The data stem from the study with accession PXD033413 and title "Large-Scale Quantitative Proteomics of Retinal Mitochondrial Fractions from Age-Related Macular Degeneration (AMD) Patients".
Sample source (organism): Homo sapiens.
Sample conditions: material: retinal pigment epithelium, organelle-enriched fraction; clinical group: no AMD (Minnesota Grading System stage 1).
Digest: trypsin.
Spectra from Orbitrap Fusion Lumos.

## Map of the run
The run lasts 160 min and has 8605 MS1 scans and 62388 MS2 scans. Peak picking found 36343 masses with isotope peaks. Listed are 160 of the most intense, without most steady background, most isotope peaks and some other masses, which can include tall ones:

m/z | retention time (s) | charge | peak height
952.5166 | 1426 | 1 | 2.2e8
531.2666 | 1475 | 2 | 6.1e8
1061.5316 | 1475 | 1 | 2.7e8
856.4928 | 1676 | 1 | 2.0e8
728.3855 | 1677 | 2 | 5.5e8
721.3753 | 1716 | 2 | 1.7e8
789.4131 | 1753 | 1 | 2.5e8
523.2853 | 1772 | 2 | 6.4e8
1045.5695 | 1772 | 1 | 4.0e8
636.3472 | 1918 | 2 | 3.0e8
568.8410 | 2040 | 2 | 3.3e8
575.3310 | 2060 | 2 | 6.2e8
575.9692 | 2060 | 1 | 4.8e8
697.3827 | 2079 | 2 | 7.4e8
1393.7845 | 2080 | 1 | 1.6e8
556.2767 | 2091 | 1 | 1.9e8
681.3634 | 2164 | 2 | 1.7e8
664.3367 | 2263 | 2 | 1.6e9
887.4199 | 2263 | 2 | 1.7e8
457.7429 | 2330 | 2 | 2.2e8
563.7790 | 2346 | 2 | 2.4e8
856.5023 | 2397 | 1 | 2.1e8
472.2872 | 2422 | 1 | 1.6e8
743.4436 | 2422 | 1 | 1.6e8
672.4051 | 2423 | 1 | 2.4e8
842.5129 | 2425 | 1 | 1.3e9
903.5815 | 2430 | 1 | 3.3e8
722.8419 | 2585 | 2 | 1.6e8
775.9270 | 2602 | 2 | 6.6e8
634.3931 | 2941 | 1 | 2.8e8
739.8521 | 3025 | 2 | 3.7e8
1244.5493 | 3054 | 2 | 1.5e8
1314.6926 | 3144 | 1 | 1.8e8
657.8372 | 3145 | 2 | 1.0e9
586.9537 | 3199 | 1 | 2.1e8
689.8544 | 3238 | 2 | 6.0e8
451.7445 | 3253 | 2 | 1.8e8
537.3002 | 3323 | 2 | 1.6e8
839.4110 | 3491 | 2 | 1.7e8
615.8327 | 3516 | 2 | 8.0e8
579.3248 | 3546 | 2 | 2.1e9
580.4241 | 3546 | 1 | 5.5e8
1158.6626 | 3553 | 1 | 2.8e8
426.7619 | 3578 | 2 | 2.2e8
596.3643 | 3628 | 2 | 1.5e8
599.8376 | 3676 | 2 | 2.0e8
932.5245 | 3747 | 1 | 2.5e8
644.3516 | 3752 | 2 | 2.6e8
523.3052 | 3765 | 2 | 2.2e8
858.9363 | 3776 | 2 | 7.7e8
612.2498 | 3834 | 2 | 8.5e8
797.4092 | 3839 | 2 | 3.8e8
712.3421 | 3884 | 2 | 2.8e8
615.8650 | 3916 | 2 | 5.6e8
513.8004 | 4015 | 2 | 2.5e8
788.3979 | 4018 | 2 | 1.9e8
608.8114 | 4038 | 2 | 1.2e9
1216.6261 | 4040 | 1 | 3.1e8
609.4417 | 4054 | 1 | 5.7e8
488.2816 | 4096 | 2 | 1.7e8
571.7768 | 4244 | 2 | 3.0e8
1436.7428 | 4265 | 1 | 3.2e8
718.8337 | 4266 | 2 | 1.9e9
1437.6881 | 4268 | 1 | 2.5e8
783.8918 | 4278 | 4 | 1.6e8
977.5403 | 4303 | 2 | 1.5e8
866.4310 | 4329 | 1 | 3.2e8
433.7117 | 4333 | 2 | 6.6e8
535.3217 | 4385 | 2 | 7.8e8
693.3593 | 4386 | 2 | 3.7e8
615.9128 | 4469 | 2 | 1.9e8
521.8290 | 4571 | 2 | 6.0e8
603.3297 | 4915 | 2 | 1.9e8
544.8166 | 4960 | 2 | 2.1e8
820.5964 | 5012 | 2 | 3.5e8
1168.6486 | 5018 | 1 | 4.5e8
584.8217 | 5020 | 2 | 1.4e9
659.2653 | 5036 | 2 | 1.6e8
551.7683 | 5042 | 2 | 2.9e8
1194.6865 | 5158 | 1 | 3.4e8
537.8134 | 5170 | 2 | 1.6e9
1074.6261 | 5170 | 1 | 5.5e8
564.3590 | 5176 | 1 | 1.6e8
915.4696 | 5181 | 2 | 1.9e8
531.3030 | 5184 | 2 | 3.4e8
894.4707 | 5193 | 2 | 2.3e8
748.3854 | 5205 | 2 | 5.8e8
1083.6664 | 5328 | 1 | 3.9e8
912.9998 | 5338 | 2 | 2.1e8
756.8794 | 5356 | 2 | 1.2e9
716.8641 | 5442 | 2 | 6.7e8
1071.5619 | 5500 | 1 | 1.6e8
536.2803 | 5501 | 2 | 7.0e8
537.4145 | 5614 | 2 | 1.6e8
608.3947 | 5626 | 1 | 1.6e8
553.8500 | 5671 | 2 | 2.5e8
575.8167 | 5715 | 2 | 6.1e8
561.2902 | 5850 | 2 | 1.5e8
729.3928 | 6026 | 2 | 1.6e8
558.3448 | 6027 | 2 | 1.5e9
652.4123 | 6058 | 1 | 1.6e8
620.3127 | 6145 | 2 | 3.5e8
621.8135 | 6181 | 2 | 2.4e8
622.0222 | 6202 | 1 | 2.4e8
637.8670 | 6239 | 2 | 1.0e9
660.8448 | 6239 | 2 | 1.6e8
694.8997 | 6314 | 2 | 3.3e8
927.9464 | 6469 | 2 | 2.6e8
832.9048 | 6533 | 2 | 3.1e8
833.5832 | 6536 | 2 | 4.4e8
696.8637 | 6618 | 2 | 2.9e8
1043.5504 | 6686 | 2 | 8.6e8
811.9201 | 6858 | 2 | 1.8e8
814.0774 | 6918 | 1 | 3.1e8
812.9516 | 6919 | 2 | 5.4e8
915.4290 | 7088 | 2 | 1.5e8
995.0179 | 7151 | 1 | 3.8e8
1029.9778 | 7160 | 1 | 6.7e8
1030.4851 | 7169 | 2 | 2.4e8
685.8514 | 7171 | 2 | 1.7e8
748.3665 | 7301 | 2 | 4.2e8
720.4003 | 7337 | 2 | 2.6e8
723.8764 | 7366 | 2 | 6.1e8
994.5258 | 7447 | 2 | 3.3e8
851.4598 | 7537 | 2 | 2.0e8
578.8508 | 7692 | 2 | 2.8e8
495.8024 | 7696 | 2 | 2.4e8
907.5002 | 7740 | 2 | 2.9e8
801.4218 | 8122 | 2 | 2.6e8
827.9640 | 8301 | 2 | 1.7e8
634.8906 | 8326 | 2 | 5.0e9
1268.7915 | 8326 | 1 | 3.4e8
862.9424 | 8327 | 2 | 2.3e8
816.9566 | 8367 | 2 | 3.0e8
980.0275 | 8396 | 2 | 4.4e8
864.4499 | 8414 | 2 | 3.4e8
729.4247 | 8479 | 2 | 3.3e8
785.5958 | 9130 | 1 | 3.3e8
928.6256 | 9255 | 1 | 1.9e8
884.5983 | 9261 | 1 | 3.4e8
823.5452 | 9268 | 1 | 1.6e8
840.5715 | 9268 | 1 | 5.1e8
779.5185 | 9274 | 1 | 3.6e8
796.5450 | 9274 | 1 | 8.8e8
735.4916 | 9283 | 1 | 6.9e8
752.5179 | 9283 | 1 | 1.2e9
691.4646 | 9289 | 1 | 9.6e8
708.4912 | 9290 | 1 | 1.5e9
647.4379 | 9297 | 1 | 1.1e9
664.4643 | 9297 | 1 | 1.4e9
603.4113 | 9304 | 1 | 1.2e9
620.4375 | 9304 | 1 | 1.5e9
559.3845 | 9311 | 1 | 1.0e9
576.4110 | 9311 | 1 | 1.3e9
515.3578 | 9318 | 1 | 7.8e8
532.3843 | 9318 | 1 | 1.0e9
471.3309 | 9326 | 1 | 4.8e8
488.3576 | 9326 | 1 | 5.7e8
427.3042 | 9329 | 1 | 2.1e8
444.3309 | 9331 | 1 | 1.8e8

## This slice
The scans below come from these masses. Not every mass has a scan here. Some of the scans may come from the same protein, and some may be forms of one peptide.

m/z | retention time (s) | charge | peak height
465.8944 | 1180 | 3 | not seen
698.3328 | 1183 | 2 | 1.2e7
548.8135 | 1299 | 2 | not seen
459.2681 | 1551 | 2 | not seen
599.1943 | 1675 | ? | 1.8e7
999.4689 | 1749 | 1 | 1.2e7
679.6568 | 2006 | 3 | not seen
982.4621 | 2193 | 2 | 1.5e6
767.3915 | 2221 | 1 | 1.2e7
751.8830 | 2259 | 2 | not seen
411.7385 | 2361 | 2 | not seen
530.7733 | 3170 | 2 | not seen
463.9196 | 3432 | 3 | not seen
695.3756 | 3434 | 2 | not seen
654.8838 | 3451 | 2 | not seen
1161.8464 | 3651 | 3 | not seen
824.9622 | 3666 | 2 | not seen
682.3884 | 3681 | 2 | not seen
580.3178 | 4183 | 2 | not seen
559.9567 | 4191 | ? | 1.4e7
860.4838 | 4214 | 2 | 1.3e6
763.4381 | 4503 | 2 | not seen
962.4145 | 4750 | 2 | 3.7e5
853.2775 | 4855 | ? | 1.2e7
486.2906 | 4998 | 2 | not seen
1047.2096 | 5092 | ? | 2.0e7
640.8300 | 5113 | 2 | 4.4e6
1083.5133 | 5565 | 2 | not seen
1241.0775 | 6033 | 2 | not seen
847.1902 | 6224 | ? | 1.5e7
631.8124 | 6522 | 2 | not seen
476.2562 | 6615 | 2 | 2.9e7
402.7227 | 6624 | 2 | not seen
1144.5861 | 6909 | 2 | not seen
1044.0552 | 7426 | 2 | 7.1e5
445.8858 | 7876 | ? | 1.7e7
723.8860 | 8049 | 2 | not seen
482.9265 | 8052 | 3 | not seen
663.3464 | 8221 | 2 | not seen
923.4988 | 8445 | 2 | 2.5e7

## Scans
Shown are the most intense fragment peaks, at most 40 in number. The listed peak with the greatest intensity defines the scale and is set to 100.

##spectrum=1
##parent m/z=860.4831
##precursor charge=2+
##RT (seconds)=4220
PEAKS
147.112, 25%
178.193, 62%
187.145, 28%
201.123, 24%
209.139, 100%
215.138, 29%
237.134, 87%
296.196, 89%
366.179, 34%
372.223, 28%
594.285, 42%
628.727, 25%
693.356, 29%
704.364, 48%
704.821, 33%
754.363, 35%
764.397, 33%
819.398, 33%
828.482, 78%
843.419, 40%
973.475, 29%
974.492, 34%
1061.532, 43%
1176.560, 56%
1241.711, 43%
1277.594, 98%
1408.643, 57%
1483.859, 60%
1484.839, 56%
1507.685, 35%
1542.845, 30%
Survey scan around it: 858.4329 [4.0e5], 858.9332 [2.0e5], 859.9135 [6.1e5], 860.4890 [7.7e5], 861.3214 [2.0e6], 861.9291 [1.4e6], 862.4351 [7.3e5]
Peak assignments: 147.112 is y1; 828.482 is y8; 1241.711 is y12; 1483.859 is y14; 237.134 is b2; 366.179 is b3; 594.285 is b5; 693.356 is b6; 764.397 is b7; 209.139 is a2
ID: HVELDVAKPDLTAALK (near certain, 99%)

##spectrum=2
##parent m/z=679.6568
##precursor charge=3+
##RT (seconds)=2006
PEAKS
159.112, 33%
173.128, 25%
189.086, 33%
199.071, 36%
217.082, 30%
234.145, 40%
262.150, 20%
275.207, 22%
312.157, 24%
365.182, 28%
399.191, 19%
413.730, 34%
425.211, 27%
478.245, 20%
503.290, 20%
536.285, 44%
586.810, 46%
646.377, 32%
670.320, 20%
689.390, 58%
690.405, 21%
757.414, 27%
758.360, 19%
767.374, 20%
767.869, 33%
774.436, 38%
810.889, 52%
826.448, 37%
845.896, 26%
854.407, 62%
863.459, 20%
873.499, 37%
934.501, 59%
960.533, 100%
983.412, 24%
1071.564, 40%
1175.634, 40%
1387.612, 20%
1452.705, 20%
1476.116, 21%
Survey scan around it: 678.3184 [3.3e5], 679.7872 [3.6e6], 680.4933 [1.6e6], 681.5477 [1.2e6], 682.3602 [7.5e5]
Peak assignments: 275.207 is y2; 646.377 is y5; 774.436 is y6; 873.499 is y7; 960.533 is y8; 1175.634 is y10; 767.374 is y13(2+); 810.889 is y14(2+); 854.407 is y15(2+); 217.082 is b2; 757.414 is y6-NH3; 1071.564 is y9-NH3; 536.285 is y9-NH3(2+); 758.360 is y13-H2O(2+); 845.896 is y15-NH3(2+); 199.071 is b2-H2O; 312.157 is b3-H2O; 399.191 is b4-H2O; 189.086 is a2; 767.869 is y13(2+)+i
ID: ESLSSEDNSQSVQEELKK (near certain, 99%)

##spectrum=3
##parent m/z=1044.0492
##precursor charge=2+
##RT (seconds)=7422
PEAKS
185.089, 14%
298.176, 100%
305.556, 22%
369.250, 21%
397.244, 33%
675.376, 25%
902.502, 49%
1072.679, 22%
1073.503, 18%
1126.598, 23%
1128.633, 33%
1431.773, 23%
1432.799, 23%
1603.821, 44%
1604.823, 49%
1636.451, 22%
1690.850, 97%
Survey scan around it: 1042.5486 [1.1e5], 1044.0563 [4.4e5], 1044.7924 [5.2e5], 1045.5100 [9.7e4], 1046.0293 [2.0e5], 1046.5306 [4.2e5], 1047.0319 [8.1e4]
Peak assignments: 675.376 is y7; 902.502 is y9; 1431.773 is y14; 1603.821 is y16; 1690.850 is y17; 185.089 is b2; 298.176 is b3; 397.244 is b4; 369.250 is a4; 1604.823 is y16+i
ID: SPLVSGDESSLLLNAASTVAR (very likely, 90%)

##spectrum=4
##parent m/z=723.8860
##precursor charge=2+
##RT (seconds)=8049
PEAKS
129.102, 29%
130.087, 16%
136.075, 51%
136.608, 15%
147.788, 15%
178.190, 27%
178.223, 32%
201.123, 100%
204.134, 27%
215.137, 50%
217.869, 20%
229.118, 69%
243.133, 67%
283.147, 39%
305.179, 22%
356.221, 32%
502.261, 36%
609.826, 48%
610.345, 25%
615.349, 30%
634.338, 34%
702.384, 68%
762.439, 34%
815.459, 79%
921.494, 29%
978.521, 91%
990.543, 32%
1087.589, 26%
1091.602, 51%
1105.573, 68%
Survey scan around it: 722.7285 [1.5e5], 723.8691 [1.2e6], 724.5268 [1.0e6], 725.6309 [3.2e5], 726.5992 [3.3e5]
Peak assignments: 204.134 is y2; 305.179 is y3; 634.338 is y6; 762.439 is y7; 990.543 is y9; 1105.573 is y10; 609.826 is y11(2+); 229.118 is b2; 129.102 is y1-H2O; 130.087 is y1-NH3; 201.123 is a2
ID: DLLDDLKSELTGK (near certain, 99%)
Looks chimeric with: ELLLYLSLPETR (2+, m/z 723.91): 243.133 is b2; 502.261 is y4; 815.459 is y7; 978.521 is y8; 1091.602 is y9

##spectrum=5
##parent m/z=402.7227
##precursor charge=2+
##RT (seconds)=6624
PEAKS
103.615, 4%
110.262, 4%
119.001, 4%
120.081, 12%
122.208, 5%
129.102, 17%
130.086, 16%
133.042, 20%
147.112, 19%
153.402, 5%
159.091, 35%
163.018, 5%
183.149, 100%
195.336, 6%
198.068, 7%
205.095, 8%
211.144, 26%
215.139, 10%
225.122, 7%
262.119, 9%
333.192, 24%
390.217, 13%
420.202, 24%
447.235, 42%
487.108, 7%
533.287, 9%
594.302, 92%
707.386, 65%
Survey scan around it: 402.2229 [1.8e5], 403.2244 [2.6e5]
Peak assignments: 147.112 is y1; 333.192 is y2; 390.217 is y3; 447.235 is y4; 594.302 is y5; 707.386 is y6; 211.144 is b2; 129.102 is y1-H2O; 130.086 is y1-NH3; 183.149 is a2; 205.095 is internal-FG; 262.119 is internal-FGG; 120.081 is Imm-F; 159.091 is Imm-W
ID: PLFGGWK (near certain, 99%)

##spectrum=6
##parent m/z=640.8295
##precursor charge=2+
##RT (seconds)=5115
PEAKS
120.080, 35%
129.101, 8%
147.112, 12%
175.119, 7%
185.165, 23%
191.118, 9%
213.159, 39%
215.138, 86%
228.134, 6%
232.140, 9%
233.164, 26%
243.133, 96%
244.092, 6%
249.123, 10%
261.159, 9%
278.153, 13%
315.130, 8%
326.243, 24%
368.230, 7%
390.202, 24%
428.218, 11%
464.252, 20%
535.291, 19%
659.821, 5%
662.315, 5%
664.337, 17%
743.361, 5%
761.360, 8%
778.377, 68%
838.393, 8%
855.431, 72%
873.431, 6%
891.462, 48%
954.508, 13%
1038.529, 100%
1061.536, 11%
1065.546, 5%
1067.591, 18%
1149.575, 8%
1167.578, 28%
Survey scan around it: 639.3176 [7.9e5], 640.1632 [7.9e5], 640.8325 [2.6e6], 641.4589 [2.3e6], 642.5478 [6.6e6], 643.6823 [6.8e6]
Peak assignments: 147.112 is y1; 278.153 is y2; 464.252 is y4; 535.291 is y5; 664.337 is y6; 778.377 is y7; 891.462 is y8; 1038.529 is y9; 1167.578 is y10; 243.133 is b2; 390.202 is b3; 129.101 is y1-H2O; 761.360 is y7-NH3; 1149.575 is y10-H2O; 215.138 is a2; 228.134 is internal-LN; 233.164 is internal-FL-CO; 244.092 is internal-NE; 261.159 is internal-FL; 315.130 is internal-NEA; 428.218 is internal-LNEA; 120.080 is Imm-F
ID: IEFLNEASVMK (near certain, 99%)

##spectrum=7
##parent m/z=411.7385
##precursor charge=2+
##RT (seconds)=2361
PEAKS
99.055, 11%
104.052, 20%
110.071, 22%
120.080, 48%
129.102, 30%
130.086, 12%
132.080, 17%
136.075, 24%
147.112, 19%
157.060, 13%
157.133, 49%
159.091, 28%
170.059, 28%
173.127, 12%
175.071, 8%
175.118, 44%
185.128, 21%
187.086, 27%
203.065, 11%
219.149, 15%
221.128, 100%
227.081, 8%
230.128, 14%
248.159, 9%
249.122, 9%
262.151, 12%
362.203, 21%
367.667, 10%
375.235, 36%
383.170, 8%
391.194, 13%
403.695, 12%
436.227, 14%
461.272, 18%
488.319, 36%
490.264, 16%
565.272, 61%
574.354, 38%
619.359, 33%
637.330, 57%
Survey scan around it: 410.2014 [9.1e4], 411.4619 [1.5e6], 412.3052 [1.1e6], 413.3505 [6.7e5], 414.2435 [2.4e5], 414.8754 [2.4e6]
Peak assignments: 147.112 is y1; 248.159 is y2; 574.354 is y5; 249.122 is b2; 362.203 is b3; 461.272 is b4; 129.102 is y1-H2O; 130.086 is y1-NH3; 221.128 is a2; 120.080 is Imm-F
ID: TFLVNTK (near certain, 98%)

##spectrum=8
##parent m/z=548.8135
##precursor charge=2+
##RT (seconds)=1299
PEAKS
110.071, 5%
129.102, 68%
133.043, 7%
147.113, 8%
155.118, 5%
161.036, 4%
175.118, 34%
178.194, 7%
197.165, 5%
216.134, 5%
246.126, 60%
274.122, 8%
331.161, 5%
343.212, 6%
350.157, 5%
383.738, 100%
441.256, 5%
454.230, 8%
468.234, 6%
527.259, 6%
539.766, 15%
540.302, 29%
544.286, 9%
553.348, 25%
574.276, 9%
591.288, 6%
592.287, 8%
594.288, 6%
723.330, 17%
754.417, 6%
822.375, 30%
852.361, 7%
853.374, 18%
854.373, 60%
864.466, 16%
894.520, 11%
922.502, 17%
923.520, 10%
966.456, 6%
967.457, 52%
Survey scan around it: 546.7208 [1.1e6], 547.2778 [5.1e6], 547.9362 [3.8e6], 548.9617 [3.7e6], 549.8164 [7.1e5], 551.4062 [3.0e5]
Peak assignments: 175.118 is y1; 343.212 is y3; 553.348 is y5; 383.738 is y7(2+); 441.256 is y8(2+); 216.134 is b2; 331.161 is b3; 544.286 is b5; 754.417 is b7; 922.502 is b9; 864.466 is y8-NH3; 527.259 is b5-NH3; 894.520 is a9; 540.302 is p-NH3(2+)
ID: SKDGRPLPAR (near certain, 99%)

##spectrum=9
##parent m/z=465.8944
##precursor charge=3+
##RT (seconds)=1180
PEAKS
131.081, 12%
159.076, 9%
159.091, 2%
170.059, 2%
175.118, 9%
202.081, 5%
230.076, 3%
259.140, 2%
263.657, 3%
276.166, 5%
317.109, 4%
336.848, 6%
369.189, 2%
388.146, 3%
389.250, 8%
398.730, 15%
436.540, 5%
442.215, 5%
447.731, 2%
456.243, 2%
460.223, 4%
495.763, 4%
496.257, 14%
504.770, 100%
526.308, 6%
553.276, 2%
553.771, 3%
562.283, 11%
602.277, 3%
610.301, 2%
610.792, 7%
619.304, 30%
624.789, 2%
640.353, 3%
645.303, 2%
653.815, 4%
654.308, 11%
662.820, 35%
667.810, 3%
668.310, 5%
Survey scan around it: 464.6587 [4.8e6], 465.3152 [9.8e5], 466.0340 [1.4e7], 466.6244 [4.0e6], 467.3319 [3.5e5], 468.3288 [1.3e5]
Peak assignments: 175.118 is y1; 276.166 is y2; 389.250 is y3; 526.308 is y4; 263.657 is y4(2+); 640.353 is y5; 398.730 is y6(2+); 456.243 is y7(2+); 504.770 is y8(2+); 562.283 is y9(2+); 619.304 is y10(2+); 662.820 is y11(2+); 442.215 is y11(3+); 159.076 is b2; 388.146 is b4; 259.140 is y2-NH3; 447.731 is y7-NH3(2+); 495.763 is y8-H2O(2+); 496.257 is y8-NH3(2+); 553.276 is y9-H2O(2+); 553.771 is y9-NH3(2+); 610.301 is y10-H2O(2+); 610.792 is y10-NH3(2+); 653.815 is y11-H2O(2+); 654.308 is y11-NH3(2+); 602.277 is b11-H2O(2+); 131.081 is a2; 460.223 is p-NH3(3+); 202.081 is internal-SN; 230.076 is internal-ND; 317.109 is internal-SND; 369.189 is internal-PDR
ID: ASNDPDRNHLTR (near certain, 99%)

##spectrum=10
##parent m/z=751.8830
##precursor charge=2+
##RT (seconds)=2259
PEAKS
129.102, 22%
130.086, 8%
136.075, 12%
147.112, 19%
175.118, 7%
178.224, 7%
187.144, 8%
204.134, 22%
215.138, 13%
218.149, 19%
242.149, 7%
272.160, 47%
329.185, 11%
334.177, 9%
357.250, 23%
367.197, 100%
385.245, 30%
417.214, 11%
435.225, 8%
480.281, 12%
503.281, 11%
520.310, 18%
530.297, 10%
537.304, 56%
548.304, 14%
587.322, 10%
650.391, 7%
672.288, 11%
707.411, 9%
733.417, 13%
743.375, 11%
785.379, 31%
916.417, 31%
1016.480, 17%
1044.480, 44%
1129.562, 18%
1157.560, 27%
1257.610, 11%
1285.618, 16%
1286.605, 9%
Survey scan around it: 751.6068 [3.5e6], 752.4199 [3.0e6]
Peak assignments: 147.112 is y1; 218.149 is y2; 672.288 is b5; 785.379 is b6; 916.417 is b7; 1044.480 is b8; 1157.560 is b9; 1285.618 is b10; 129.102 is y1-H2O; 130.086 is y1-NH3; 329.185 is y3-NH3; 1016.480 is a8; 1129.562 is a9; 743.375 is p-NH3(2+)
ID: RQEEELMQLQAK (near certain, 99%)

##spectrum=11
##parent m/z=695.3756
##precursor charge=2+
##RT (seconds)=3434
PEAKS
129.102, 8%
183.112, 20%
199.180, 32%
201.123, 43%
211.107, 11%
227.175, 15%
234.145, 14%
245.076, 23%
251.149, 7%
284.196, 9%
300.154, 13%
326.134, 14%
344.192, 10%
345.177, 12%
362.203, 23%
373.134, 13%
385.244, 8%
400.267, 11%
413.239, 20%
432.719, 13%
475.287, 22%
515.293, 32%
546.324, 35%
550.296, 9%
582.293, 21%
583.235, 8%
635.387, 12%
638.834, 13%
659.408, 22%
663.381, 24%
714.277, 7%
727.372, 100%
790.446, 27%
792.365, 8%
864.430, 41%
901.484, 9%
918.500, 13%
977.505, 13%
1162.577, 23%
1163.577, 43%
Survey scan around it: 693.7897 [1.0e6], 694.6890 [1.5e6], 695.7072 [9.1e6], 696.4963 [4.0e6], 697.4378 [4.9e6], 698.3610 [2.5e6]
Peak assignments: 234.145 is y2; 727.372 is y6; 1163.577 is y10; 582.293 is y10(2+); 638.834 is y11(2+); 227.175 is b2; 663.381 is b6; 129.102 is y1-H2O; 199.180 is a2; 635.387 is a6; 300.154 is internal-LEG
ID: IIHLEGSYRSSK (very likely, 85%)
Looks chimeric with: EVDEQMLAIQSK (2+, m/z 695.85): 362.203 is y3; 475.287 is y4; 546.324 is y5; 659.408 is y6; 790.446 is y7; 918.500 is y8; 1162.577 is y10

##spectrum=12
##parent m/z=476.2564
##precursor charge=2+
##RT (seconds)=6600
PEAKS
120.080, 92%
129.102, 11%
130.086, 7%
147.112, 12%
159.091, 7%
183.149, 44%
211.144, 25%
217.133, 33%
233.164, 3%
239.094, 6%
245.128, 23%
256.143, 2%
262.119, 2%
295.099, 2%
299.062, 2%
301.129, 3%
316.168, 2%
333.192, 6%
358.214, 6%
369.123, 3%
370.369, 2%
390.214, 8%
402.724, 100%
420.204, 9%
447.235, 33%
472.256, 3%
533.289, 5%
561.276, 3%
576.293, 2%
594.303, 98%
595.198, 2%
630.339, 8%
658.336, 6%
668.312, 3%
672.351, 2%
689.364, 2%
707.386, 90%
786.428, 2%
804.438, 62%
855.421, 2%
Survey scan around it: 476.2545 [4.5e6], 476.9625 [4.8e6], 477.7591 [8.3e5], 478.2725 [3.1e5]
Compared with scan 5, this peptide measures about 147.07 Da heavier. Recurring here: scan 5's y1, y2, y3, y4, y5 and y6. Moved by the same mass: scan 5's b2 to 358.214 (b3 here).
Peak assignments: 147.112 is y1; 333.192 is y2; 390.214 is y3; 447.235 is y4; 594.303 is y5; 707.386 is y6; 804.438 is y7; 402.724 is y7(2+); 245.128 is b2; 358.214 is b3; 129.102 is y1-H2O; 130.086 is y1-NH3; 316.168 is y2-NH3; 217.133 is a2; 183.149 is internal-PL-CO; 211.144 is internal-PL; 262.119 is internal-FGG; 301.129 is internal-GGW; 472.256 is internal-PLFGG; 658.336 is internal-PLFGGW; 120.080 is Imm-F; 159.091 is Imm-W
ID: FPLFGGWK (near certain, 99%)

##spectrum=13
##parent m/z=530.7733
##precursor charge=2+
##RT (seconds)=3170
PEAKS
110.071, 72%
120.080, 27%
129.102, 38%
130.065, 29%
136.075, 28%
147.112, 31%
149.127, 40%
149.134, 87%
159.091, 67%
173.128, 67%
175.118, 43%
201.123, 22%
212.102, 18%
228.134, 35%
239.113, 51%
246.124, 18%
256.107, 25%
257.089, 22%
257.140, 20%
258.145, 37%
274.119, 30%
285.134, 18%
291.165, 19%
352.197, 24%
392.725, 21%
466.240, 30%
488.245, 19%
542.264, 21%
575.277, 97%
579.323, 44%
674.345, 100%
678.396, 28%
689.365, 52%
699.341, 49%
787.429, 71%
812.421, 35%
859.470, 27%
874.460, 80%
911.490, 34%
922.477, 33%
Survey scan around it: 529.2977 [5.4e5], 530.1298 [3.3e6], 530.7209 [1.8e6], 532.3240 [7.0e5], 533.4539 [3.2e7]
Peak assignments: 175.118 is y1; 488.245 is y4; 575.277 is y5; 674.345 is y6; 787.429 is y7; 874.460 is y8; 274.119 is b2; 256.107 is b2-H2O; 246.124 is a2; 159.091 is Imm-W
ID: WSIVSSPER (near certain, 99%)

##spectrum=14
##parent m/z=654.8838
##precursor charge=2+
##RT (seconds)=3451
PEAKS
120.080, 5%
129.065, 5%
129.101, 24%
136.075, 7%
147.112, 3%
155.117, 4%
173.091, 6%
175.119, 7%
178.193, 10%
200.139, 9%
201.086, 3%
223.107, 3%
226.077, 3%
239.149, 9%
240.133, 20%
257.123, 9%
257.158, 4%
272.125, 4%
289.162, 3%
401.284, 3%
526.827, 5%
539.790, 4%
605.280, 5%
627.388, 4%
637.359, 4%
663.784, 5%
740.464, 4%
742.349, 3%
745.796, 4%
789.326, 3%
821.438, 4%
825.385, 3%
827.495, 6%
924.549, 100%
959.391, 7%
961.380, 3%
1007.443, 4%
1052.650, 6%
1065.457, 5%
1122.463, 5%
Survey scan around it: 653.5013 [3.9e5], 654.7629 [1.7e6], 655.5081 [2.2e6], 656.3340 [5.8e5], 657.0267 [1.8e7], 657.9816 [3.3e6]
Peak assignments: 175.119 is y1; 401.284 is y3; 740.464 is y6; 827.495 is y7; 924.549 is y8; 1052.650 is y9; 526.827 is y9(2+); 129.065 is b2; 257.123 is b3; 257.158 is internal-QK
ID: GAQKPSPLELIR (near certain, 99%)

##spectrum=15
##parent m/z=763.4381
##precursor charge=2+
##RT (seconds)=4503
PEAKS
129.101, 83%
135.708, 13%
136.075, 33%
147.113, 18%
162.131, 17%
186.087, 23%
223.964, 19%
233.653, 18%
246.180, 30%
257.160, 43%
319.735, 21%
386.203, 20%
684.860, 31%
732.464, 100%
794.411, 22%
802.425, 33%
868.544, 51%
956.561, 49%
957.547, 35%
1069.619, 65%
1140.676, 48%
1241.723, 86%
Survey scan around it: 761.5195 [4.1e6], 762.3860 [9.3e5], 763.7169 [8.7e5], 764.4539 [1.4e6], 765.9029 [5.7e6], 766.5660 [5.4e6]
Peak assignments: 147.113 is y1; 246.180 is y2; 732.464 is y6; 956.561 is y8; 1140.676 is y10; 1241.723 is y11; 186.087 is b3; 386.203 is b5; 794.411 is b9; 129.101 is y1-H2O; 136.075 is Imm-Y
ID: GAGVTALSHPLLYVK (near certain, 99%)

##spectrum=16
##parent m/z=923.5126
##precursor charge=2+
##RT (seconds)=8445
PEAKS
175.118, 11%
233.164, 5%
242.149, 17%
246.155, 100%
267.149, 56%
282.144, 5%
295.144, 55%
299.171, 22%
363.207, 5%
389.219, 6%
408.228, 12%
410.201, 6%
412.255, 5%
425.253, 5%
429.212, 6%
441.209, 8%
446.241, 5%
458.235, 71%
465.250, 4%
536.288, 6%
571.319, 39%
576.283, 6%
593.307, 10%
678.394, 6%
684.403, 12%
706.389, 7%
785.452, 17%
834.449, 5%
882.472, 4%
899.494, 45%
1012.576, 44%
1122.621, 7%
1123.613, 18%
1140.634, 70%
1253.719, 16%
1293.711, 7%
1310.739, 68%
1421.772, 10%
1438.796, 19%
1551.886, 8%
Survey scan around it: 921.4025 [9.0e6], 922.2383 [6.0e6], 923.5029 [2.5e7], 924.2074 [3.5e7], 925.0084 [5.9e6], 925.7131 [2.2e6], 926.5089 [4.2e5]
Peak assignments: 175.118 is y1; 246.155 is y2; 458.235 is y4; 571.319 is y5; 684.403 is y6; 785.452 is y7; 899.494 is y8; 1012.576 is y9; 1140.634 is y10; 1253.719 is y11; 1310.739 is y12; 1438.796 is y13; 1551.886 is y14; 295.144 is b2; 408.228 is b3; 536.288 is b4; 593.307 is b5; 706.389 is b6; 834.449 is b7; 441.209 is y4-NH3; 882.472 is y8-NH3; 1122.621 is y10-H2O; 1123.613 is y10-NH3; 1293.711 is y12-NH3; 1421.772 is y13-NH3; 576.283 is b5-NH3; 267.149 is a2; 678.394 is a6; 242.149 is internal-LQ; 299.171 is internal-LQG; 389.219 is internal-FLQ; 412.255 is internal-LQGI; 446.241 is internal-FLQG
ID: FFLQGIQLNTILPDAR (near certain, 99%)

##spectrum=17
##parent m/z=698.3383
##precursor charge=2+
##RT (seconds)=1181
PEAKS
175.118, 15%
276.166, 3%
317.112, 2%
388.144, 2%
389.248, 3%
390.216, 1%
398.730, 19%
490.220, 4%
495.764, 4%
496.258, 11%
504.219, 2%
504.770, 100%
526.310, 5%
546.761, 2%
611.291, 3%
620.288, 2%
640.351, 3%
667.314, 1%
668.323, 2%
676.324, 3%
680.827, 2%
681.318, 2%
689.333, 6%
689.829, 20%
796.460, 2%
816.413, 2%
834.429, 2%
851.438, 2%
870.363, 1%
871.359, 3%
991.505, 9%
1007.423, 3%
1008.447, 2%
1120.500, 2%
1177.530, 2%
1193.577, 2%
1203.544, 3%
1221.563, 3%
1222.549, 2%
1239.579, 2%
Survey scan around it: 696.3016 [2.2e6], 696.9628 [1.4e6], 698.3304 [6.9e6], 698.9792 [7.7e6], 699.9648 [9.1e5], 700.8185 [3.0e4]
Same neutral mass as scan 9, in a different charge state and at about the same time. Recurring here: scan 9's b4, y1, y2, y3, y4, y5, y6(2+) and y8(2+).
Peak assignments: 175.118 is y1; 276.166 is y2; 389.248 is y3; 526.310 is y4; 640.351 is y5; 796.460 is y6; 398.730 is y6(2+); 504.770 is y8(2+); 388.144 is b4; 870.363 is b8; 1007.423 is b9; 504.219 is b9(2+); 1120.500 is b10; 1221.563 is b11; 611.291 is b11(2+); 390.216 is y6-NH3(2+); 991.505 is y8-NH3; 495.764 is y8-H2O(2+); 496.258 is y8-NH3(2+); 1203.544 is b11-H2O; 689.333 is p-H2O(2+); 689.829 is p-NH3(2+); 620.288 is internal-PDRNH
ID: ASNDPDRNHLTR (near certain, 99%)

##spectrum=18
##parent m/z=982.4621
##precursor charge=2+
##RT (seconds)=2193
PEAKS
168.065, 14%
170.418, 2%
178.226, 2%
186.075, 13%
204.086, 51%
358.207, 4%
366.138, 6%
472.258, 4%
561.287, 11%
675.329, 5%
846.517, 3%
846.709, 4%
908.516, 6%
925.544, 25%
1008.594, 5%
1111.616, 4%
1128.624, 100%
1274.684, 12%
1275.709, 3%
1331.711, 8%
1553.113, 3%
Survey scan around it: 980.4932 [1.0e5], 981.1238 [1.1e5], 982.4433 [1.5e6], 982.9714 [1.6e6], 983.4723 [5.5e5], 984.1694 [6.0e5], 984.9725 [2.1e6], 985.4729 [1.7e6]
Peak assignments: 358.207 is y3; 472.258 is y4; 168.065 is oxonium HexNAc-2H2O; 186.075 is oxonium HexNAc-H2O; 204.086 is oxonium HexNAc; 366.138 is oxonium HexHexNAc; 925.544 is Y0; 1128.624 is Y1; 1274.684 is Y1+Fuc; 1331.711 is Y2
ID: LLNINPN(+1038.38)K (very likely, 90%)

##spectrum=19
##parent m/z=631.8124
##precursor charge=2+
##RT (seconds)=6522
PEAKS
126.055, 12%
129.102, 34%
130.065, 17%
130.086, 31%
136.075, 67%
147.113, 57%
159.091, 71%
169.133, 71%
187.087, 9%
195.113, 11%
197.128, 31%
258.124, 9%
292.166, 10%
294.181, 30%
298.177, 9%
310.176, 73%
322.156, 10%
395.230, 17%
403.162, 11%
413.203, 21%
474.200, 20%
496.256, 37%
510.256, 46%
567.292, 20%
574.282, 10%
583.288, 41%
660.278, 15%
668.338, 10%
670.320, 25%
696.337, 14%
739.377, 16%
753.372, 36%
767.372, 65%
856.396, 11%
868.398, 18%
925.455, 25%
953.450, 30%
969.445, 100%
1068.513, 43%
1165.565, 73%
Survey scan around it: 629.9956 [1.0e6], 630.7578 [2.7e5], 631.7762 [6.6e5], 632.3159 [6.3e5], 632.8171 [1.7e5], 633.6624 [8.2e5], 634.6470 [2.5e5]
Peak assignments: 147.113 is y1; 310.176 is y2; 496.256 is y3; 567.292 is y4; 753.372 is y5; 868.398 is y6; 969.445 is y7; 1068.513 is y8; 1165.565 is y9; 583.288 is y9(2+); 195.113 is b2; 294.181 is b3; 395.230 is b4; 510.256 is b5; 696.337 is b6; 767.372 is b7; 953.450 is b8; 129.102 is y1-H2O; 130.086 is y1-NH3; 292.166 is y2-H2O; 574.282 is y9-H2O(2+); 668.338 is a6; 739.377 is a7; 925.455 is a8; 169.133 is internal-PV-CO; 197.128 is internal-PV; 258.124 is internal-WA; 298.177 is internal-PVT; 403.162 is internal-TDW; 413.203 is internal-PVTD; 474.200 is internal-TDWA; 670.320 is internal-PVTDWA; 136.075 is Imm-Y; 159.091 is Imm-W
ID: PPVTDWAWYK (near certain, 99%)

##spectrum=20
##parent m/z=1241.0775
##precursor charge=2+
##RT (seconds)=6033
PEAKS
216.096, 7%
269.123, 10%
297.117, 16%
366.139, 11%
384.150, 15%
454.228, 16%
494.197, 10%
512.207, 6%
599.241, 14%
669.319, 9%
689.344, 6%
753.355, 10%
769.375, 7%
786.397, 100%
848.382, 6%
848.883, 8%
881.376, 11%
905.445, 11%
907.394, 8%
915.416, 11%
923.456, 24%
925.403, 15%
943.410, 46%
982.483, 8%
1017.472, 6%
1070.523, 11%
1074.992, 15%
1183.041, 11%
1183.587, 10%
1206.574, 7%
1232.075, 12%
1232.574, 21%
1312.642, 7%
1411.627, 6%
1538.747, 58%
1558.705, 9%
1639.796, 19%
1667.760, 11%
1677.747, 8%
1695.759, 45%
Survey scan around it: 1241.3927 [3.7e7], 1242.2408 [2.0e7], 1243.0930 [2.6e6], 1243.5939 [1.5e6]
Peak assignments: 689.344 is y7; 786.397 is y8; 923.456 is y9; 1070.523 is y10; 1312.642 is y12; 1538.747 is y14; 1639.796 is y15; 297.117 is b4; 384.150 is b5; 512.207 is b6; 599.241 is b7; 943.410 is b10; 1411.627 is b14; 1558.705 is b15; 1695.759 is b16; 848.382 is b16(2+); 1017.472 is b20(2+); 1074.992 is b21(2+); 769.375 is y8-NH3; 905.445 is y9-H2O; 366.139 is b5-H2O; 494.197 is b6-H2O; 925.403 is b10-H2O; 1677.747 is b16-H2O; 269.123 is a4; 915.416 is a10; 1667.760 is a16; 1232.075 is p-H2O(2+); 1232.574 is p-NH3(2+); 216.096 is internal-SQ; 454.228 is internal-PLGAD; 753.355 is internal-PEELFH; 848.883 is b16(2+)+i
ID: (-17.03)-QGGASQSDKTPEELFHPLGADSQV (near certain, 99%)

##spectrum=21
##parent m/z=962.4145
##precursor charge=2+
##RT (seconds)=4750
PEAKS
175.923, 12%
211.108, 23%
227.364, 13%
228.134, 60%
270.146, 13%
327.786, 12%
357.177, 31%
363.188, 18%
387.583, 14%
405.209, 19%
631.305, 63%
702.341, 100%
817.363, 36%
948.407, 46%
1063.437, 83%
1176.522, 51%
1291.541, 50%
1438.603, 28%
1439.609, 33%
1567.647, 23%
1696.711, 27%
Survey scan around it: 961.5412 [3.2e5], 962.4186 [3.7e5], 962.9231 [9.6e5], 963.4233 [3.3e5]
Peak assignments: 405.209 is y3; 631.305 is y5; 702.341 is y6; 817.363 is y7; 948.407 is y8; 1063.437 is y9; 1176.522 is y10; 1291.541 is y11; 1438.603 is y12; 1567.647 is y13; 1696.711 is y14; 228.134 is b2; 357.177 is b3; 211.108 is b2-NH3; 1439.609 is y12+i
ID: VQEEFDIDMDAPETER (near certain, 99%)

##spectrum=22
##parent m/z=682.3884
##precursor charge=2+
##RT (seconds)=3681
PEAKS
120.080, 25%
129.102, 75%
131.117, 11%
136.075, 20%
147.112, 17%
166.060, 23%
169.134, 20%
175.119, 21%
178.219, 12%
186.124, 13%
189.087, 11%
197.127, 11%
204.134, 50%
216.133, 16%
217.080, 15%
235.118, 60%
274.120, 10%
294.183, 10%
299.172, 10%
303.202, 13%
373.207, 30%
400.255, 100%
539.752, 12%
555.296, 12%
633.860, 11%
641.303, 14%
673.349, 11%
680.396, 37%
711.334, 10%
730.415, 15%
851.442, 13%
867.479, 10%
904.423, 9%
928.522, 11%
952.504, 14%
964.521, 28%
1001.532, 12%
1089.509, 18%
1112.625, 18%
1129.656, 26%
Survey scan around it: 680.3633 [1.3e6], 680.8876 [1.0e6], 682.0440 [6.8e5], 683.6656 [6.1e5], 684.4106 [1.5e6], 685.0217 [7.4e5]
Peak assignments: 147.112 is y1; 204.134 is y2; 303.202 is y3; 400.255 is y4; 1129.656 is y10; 633.860 is y11(2+); 235.118 is b2; 641.303 is b5; 851.442 is b7; 964.521 is b8; 129.102 is y1-H2O; 186.124 is y2-H2O; 1112.625 is y10-NH3; 169.134 is internal-PV-CO; 197.127 is internal-PV; 136.075 is Imm-Y
ID: PHKDYPLIPVGK (near certain, 99%)

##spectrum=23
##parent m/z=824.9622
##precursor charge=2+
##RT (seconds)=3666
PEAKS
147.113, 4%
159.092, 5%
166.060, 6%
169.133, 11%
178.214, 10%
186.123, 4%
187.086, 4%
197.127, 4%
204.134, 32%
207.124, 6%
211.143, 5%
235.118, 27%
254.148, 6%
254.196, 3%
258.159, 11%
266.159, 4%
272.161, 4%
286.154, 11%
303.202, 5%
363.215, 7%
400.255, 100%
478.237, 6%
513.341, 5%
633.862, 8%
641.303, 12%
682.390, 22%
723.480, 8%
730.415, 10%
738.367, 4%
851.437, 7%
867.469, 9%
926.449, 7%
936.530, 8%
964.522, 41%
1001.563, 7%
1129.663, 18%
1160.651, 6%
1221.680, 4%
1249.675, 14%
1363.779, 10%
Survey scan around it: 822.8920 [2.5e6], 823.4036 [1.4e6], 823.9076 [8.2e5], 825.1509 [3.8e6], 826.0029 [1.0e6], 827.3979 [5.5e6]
Against scan 22, this peptide measures about 285.15 Da heavier. The peaks in common include that scan's y1, y2, y3, y4, y10 and y11(2+). Moved by the same mass: scan 22's b5 to 926.449 (b7 here), b8 to 1249.675 (b10 here).
Peak assignments: 147.113 is y1; 204.134 is y2; 303.202 is y3; 400.255 is y4; 513.341 is y5; 723.480 is y7; 1001.563 is y9; 1129.663 is y10; 633.862 is y11(2+); 1363.779 is y12; 682.390 is y12(2+); 286.154 is b2; 926.449 is b7; 1249.675 is b10; 186.123 is y2-H2O; 258.159 is a2; 1221.680 is a10; 169.133 is internal-PV-CO; 197.127 is internal-PV; 207.124 is internal-PH-CO; 211.143 is internal-PL; 235.118 is internal-PH; 254.148 is internal-PVG; 266.159 is internal-HK; 363.215 is internal-PHK; 478.237 is internal-PHKD; 641.303 is internal-PHKDY; 159.092 is Imm-W
ID: VWPHKDYPLIPVGK (near certain, 99%)

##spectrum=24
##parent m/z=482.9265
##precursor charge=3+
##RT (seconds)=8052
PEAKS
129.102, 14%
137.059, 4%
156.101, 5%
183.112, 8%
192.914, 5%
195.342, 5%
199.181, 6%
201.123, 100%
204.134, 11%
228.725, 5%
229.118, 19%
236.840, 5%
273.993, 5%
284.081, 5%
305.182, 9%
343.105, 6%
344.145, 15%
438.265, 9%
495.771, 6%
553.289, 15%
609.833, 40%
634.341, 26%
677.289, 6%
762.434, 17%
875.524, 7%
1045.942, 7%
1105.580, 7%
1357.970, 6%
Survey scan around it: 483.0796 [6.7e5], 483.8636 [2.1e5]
The same neutral mass as scan 4, at another charge and at about the same time. Recurring here: scan 4's b2, y2, y3, y6, y7, y10 and y11(2+).
Peak assignments: 204.134 is y2; 305.182 is y3; 634.341 is y6; 762.434 is y7; 875.524 is y8; 438.265 is y8(2+); 495.771 is y9(2+); 1105.580 is y10; 553.289 is y10(2+); 609.833 is y11(2+); 229.118 is b2; 129.102 is y1-H2O; 201.123 is a2; 344.145 is internal-LDD
ID: DLLDDLKSELTGK (near certain, 99%)

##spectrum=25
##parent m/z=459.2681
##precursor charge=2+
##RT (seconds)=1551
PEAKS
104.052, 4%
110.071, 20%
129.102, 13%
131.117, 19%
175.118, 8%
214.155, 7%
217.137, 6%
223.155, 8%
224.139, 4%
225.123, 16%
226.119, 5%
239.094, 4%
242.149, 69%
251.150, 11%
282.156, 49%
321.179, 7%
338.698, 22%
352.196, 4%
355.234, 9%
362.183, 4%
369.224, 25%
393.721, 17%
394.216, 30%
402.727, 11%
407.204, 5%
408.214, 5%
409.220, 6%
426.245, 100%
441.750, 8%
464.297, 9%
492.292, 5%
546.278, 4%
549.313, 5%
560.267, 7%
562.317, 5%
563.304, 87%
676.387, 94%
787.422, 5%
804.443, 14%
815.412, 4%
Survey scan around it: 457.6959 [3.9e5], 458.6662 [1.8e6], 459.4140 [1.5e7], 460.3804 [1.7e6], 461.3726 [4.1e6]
Peak assignments: 175.118 is y1; 369.224 is y3; 426.245 is y4; 563.304 is y5; 282.156 is y5(2+); 676.387 is y6; 338.698 is y6(2+); 804.443 is y7; 402.727 is y7(2+); 242.149 is b2; 355.234 is b3; 492.292 is b4; 549.313 is b5; 352.196 is y3-NH3; 409.220 is y4-NH3; 546.278 is y5-NH3; 787.422 is y7-NH3; 394.216 is y7-NH3(2+); 224.139 is b2-H2O; 225.123 is b2-NH3; 214.155 is a2; 464.297 is a4; 223.155 is internal-LH-CO; 251.150 is internal-LH; 110.071 is Imm-H
ID: IQLHGPPR (near certain, 99%)

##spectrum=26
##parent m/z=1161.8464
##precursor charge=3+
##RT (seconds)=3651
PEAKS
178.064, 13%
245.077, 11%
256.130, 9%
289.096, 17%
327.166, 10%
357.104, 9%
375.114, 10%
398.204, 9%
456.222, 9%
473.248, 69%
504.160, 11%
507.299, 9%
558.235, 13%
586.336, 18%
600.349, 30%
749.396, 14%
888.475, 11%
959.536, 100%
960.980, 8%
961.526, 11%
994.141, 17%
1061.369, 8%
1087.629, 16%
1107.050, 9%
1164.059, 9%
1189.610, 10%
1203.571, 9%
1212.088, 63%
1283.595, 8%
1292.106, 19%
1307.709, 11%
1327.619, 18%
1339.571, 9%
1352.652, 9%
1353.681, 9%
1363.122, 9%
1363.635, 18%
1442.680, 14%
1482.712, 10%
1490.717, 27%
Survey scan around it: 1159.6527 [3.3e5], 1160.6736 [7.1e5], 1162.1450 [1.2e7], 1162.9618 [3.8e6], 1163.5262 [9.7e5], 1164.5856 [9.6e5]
Peak assignments: 473.248 is y4; 586.336 is y5; 749.396 is y6; 959.536 is y8; 1087.629 is y9; 1307.709 is y11; 960.980 is y16(2+); 1212.088 is y21(2+); 1292.106 is y22(2+); 1327.619 is y23(2+); 1363.122 is y24(2+); 1490.717 is y27(2+); 375.114 is b4; 504.160 is b5; 1061.369 is b11; 456.222 is y4-NH3; 1203.571 is y21-NH3(2+); 1283.595 is y22-NH3(2+); 357.104 is b4-H2O; 245.077 is internal-DE; 256.130 is internal-PGT; 327.166 is internal-PGTA; 398.204 is internal-PGTAA; 558.235 is internal-PGTAAC(+57.02); 1363.635 is y24(2+)+i
ID: DGSDEPGTAAC(+57.02)PNGSFHC(+57.02)TNTGYKPLYIPSNR (very likely, 90%)

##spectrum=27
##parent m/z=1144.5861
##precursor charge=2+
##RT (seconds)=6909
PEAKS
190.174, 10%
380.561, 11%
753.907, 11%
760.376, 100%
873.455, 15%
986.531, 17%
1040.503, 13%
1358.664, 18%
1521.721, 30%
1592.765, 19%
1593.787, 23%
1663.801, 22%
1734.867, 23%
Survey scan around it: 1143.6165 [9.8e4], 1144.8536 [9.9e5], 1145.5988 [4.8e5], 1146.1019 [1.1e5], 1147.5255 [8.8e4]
Peak assignments: 760.376 is y7; 873.455 is y8; 986.531 is y9; 1358.664 is y12; 1521.721 is y13; 1592.765 is y14; 1663.801 is y15
ID: VVNQLAAAYEQDLLPGGC(+57.02)TLR (very likely, 90%)

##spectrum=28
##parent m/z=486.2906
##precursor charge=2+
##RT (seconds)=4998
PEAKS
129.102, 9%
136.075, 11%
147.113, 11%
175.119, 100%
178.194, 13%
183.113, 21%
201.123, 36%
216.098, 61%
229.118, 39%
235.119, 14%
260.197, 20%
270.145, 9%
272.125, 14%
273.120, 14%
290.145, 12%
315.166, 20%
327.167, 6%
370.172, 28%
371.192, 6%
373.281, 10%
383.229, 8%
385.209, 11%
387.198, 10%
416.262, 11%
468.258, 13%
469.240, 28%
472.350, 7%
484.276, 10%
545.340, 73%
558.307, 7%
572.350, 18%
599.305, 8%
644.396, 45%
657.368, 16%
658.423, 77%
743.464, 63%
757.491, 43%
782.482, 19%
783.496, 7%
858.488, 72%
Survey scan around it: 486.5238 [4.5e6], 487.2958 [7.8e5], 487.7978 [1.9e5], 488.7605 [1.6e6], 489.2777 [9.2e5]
Peak assignments: 147.113 is y1; 260.197 is y2; 373.281 is y3; 472.350 is y4; 644.396 is y6; 743.464 is y7; 858.488 is y8; 229.118 is b2; 385.209 is b4; 599.305 is b6; 129.102 is y1-H2O; 201.123 is a2; 272.125 is internal-DVG; 371.192 is internal-VGDV
ID: IDVGDVILK (near certain, 99%)

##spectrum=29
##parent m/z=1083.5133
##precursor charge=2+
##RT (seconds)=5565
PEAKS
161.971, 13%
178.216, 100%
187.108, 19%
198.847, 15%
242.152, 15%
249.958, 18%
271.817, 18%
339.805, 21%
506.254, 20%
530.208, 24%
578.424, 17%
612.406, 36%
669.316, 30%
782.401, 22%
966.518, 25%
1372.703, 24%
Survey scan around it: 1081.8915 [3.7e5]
Peak assignments: 506.254 is y5; 669.316 is y6; 782.401 is y7; 966.518 is y9; 187.108 is b2
ID: SVVETDYDQYALLYSQGSK (very likely, 90%)

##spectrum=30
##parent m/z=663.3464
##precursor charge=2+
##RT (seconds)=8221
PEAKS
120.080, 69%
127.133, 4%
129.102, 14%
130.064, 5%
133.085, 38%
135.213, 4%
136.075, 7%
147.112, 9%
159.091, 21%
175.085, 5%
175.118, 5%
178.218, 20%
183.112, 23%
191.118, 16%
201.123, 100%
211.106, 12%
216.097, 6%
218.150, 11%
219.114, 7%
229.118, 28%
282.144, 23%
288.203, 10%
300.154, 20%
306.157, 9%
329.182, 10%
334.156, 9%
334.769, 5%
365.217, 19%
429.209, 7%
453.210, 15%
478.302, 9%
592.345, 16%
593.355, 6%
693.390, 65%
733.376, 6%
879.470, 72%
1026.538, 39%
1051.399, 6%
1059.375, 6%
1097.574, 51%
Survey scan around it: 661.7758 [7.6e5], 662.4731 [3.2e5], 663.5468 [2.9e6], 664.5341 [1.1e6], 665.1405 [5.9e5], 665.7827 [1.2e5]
Peak assignments: 147.112 is y1; 218.150 is y2; 365.217 is y3; 478.302 is y4; 592.345 is y5; 693.390 is y6; 879.470 is y7; 1026.538 is y8; 1097.574 is y9; 229.118 is b2; 300.154 is b3; 129.102 is y1-H2O; 211.106 is b2-H2O; 282.144 is b3-H2O; 429.209 is b4-H2O; 201.123 is a2; 191.118 is internal-AF-CO; 216.097 is internal-TN; 219.114 is internal-AF; 306.157 is internal-FW-CO; 329.182 is internal-TNL; 334.156 is internal-FW; 120.080 is Imm-F; 159.091 is Imm-W
ID: EVAFWTNLFAK (near certain, 99%)

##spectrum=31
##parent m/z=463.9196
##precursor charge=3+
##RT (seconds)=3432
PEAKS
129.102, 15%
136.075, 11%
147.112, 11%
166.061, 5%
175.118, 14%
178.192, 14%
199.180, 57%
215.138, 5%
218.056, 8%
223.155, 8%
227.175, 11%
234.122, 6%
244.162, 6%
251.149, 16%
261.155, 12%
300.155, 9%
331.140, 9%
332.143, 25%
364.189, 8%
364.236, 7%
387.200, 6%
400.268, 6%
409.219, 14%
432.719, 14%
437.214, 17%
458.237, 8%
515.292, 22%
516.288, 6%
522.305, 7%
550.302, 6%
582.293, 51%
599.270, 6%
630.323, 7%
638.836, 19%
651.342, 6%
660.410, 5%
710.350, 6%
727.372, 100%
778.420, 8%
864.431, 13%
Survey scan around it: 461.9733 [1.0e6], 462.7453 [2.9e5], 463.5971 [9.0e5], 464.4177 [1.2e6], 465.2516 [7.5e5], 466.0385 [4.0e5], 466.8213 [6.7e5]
Same neutral mass as scan 11, in a different charge state and at about the same time. Shared peaks include that scan's b2, y6, y10(2+) and y11(2+).
Peak assignments: 147.112 is y1; 727.372 is y6; 364.189 is y6(2+); 582.293 is y10(2+); 638.836 is y11(2+); 227.175 is b2; 364.236 is b3; 129.102 is y1-H2O; 710.350 is y6-NH3; 630.323 is y11-NH3(2+); 199.180 is a2; 223.155 is internal-IH-CO; 251.149 is internal-IH; 300.155 is internal-LEG; 437.214 is internal-HLEG; 136.075 is Imm-Y
ID: IIHLEGSYRSSK (very likely, 90%)

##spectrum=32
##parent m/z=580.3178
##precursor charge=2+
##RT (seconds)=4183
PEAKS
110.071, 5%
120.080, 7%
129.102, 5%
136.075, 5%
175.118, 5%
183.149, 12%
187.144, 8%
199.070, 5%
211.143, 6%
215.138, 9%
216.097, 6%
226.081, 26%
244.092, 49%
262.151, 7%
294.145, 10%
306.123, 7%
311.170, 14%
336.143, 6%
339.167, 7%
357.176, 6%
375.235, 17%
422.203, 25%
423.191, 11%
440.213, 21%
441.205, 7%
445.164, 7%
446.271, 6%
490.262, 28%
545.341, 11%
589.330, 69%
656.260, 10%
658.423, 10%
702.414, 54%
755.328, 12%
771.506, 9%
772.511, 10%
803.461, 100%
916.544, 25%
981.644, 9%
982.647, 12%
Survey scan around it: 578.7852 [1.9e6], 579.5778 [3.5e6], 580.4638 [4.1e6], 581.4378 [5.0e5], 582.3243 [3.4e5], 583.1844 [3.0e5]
Peak assignments: 175.118 is y1; 262.151 is y2; 375.235 is y3; 490.262 is y4; 589.330 is y5; 702.414 is y6; 803.461 is y7; 916.544 is y8; 244.092 is b2; 357.176 is b3; 226.081 is b2-H2O; 339.167 is b3-H2O; 440.213 is b4-H2O; 216.097 is a2; 187.144 is internal-IT-CO; 215.138 is internal-IT
ID: ENITIVDISR (near certain, 99%)

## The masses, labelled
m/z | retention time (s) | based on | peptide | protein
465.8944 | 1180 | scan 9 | ASNDPDRNHLTR | BSG
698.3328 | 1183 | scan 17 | ASNDPDRNHLTR | BSG
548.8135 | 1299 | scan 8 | SKDGRPLPAR | LMBRD1
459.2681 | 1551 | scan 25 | IQLHGPPR | BSG
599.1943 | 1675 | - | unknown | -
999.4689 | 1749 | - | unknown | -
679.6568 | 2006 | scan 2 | ESLSSEDNSQSVQEELKK | MYRIP
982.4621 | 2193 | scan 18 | LLNINPN(+1038.38)K | LAMP1
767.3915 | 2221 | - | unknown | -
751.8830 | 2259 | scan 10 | RQEEELMQLQAK | PTPN13
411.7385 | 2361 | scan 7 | TFLVNTK | MYRIP
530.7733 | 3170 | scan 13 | WSIVSSPER | PTPN13
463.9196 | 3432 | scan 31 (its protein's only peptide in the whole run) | IIHLEGSYRSSK | CGNL1 (rests on one peptide)
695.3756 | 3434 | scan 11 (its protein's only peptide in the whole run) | IIHLEGSYRSSK | CGNL1 (rests on one peptide)
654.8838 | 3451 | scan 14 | GAQKPSPLELIR | KIAA1191
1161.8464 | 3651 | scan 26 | DGSDEPGTAAC(+57.02)PNGSFHC(+57.02)TNTGYKPLYIPSNR | PRKCSH
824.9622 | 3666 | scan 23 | VWPHKDYPLIPVGK | CAT
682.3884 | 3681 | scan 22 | PHKDYPLIPVGK | CAT
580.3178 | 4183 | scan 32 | ENITIVDISR | TMEM126A
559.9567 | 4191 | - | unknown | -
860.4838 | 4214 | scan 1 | HVELDVAKPDLTAALK | GFAP
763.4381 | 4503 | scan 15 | GAGVTALSHPLLYVK | MTCH1
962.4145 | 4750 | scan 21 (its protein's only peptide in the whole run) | VQEEFDIDMDAPETER | PCP4 (rests on one peptide)
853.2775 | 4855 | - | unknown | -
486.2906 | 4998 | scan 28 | IDVGDVILK | PTPN13
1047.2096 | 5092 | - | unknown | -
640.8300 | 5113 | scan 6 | IEFLNEASVMK | INSR (or a close relative)
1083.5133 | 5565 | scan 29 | SVVETDYDQYALLYSQGSK | PTGDS
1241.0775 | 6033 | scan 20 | (-17.03)-QGGASQSDKTPEELFHPLGADSQV | SLC2A1
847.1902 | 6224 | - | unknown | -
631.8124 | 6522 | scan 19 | PPVTDWAWYK | BSG
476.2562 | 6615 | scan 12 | FPLFGGWK | RPN1
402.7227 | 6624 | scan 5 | PLFGGWK | RPN1
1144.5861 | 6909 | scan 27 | VVNQLAAAYEQDLLPGGC(+57.02)TLR | CLPB
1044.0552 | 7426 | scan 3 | SPLVSGDESSLLLNAASTVAR | RHOBTB3
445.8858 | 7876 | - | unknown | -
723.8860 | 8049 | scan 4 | DLLDDLKSELTGK | ANXA5
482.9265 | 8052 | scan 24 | DLLDDLKSELTGK | ANXA5
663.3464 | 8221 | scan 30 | EVAFWTNLFAK | CES1
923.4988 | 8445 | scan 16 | FFLQGIQLNTILPDAR | LAMP1

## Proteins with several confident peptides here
- Scans 2 and 7: 2 peptides of Rab effector MyRIP (MYRIP, Q8NFW9). These scans cover residues 72-78 and 618-635 of its 859 residues.
- Scans 5 and 12: 2 peptides of Dolichyl-diphosphooligosaccharide--protein glycosyltransferase subunit 1 (RPN1, P04843). These scans cover residues 320-327 of its 607 residues.
- Scans 9, 17, 19 and 25: 3 peptides of Basigin (BSG, P35613). These scans cover residues 110-121, 215-222 and 248-257 of its 385 residues.
- Scans 10, 13 and 28: 3 peptides of Tyrosine-protein phosphatase non-receptor type 13 (PTPN13, Q12923). These scans cover residues 482-493, 1081-1089 and 1548-1556 of its 2485 residues.
- Scans 16 and 18: 2 peptides of Lysosome-associated membrane glycoprotein 1 (LAMP1, P11279). These scans cover residues 255-262 and 299-314 of its 417 residues.
- Scans 22 and 23: 2 peptides of Catalase (CAT, P04040). These scans cover residues 302-315 of its 527 residues.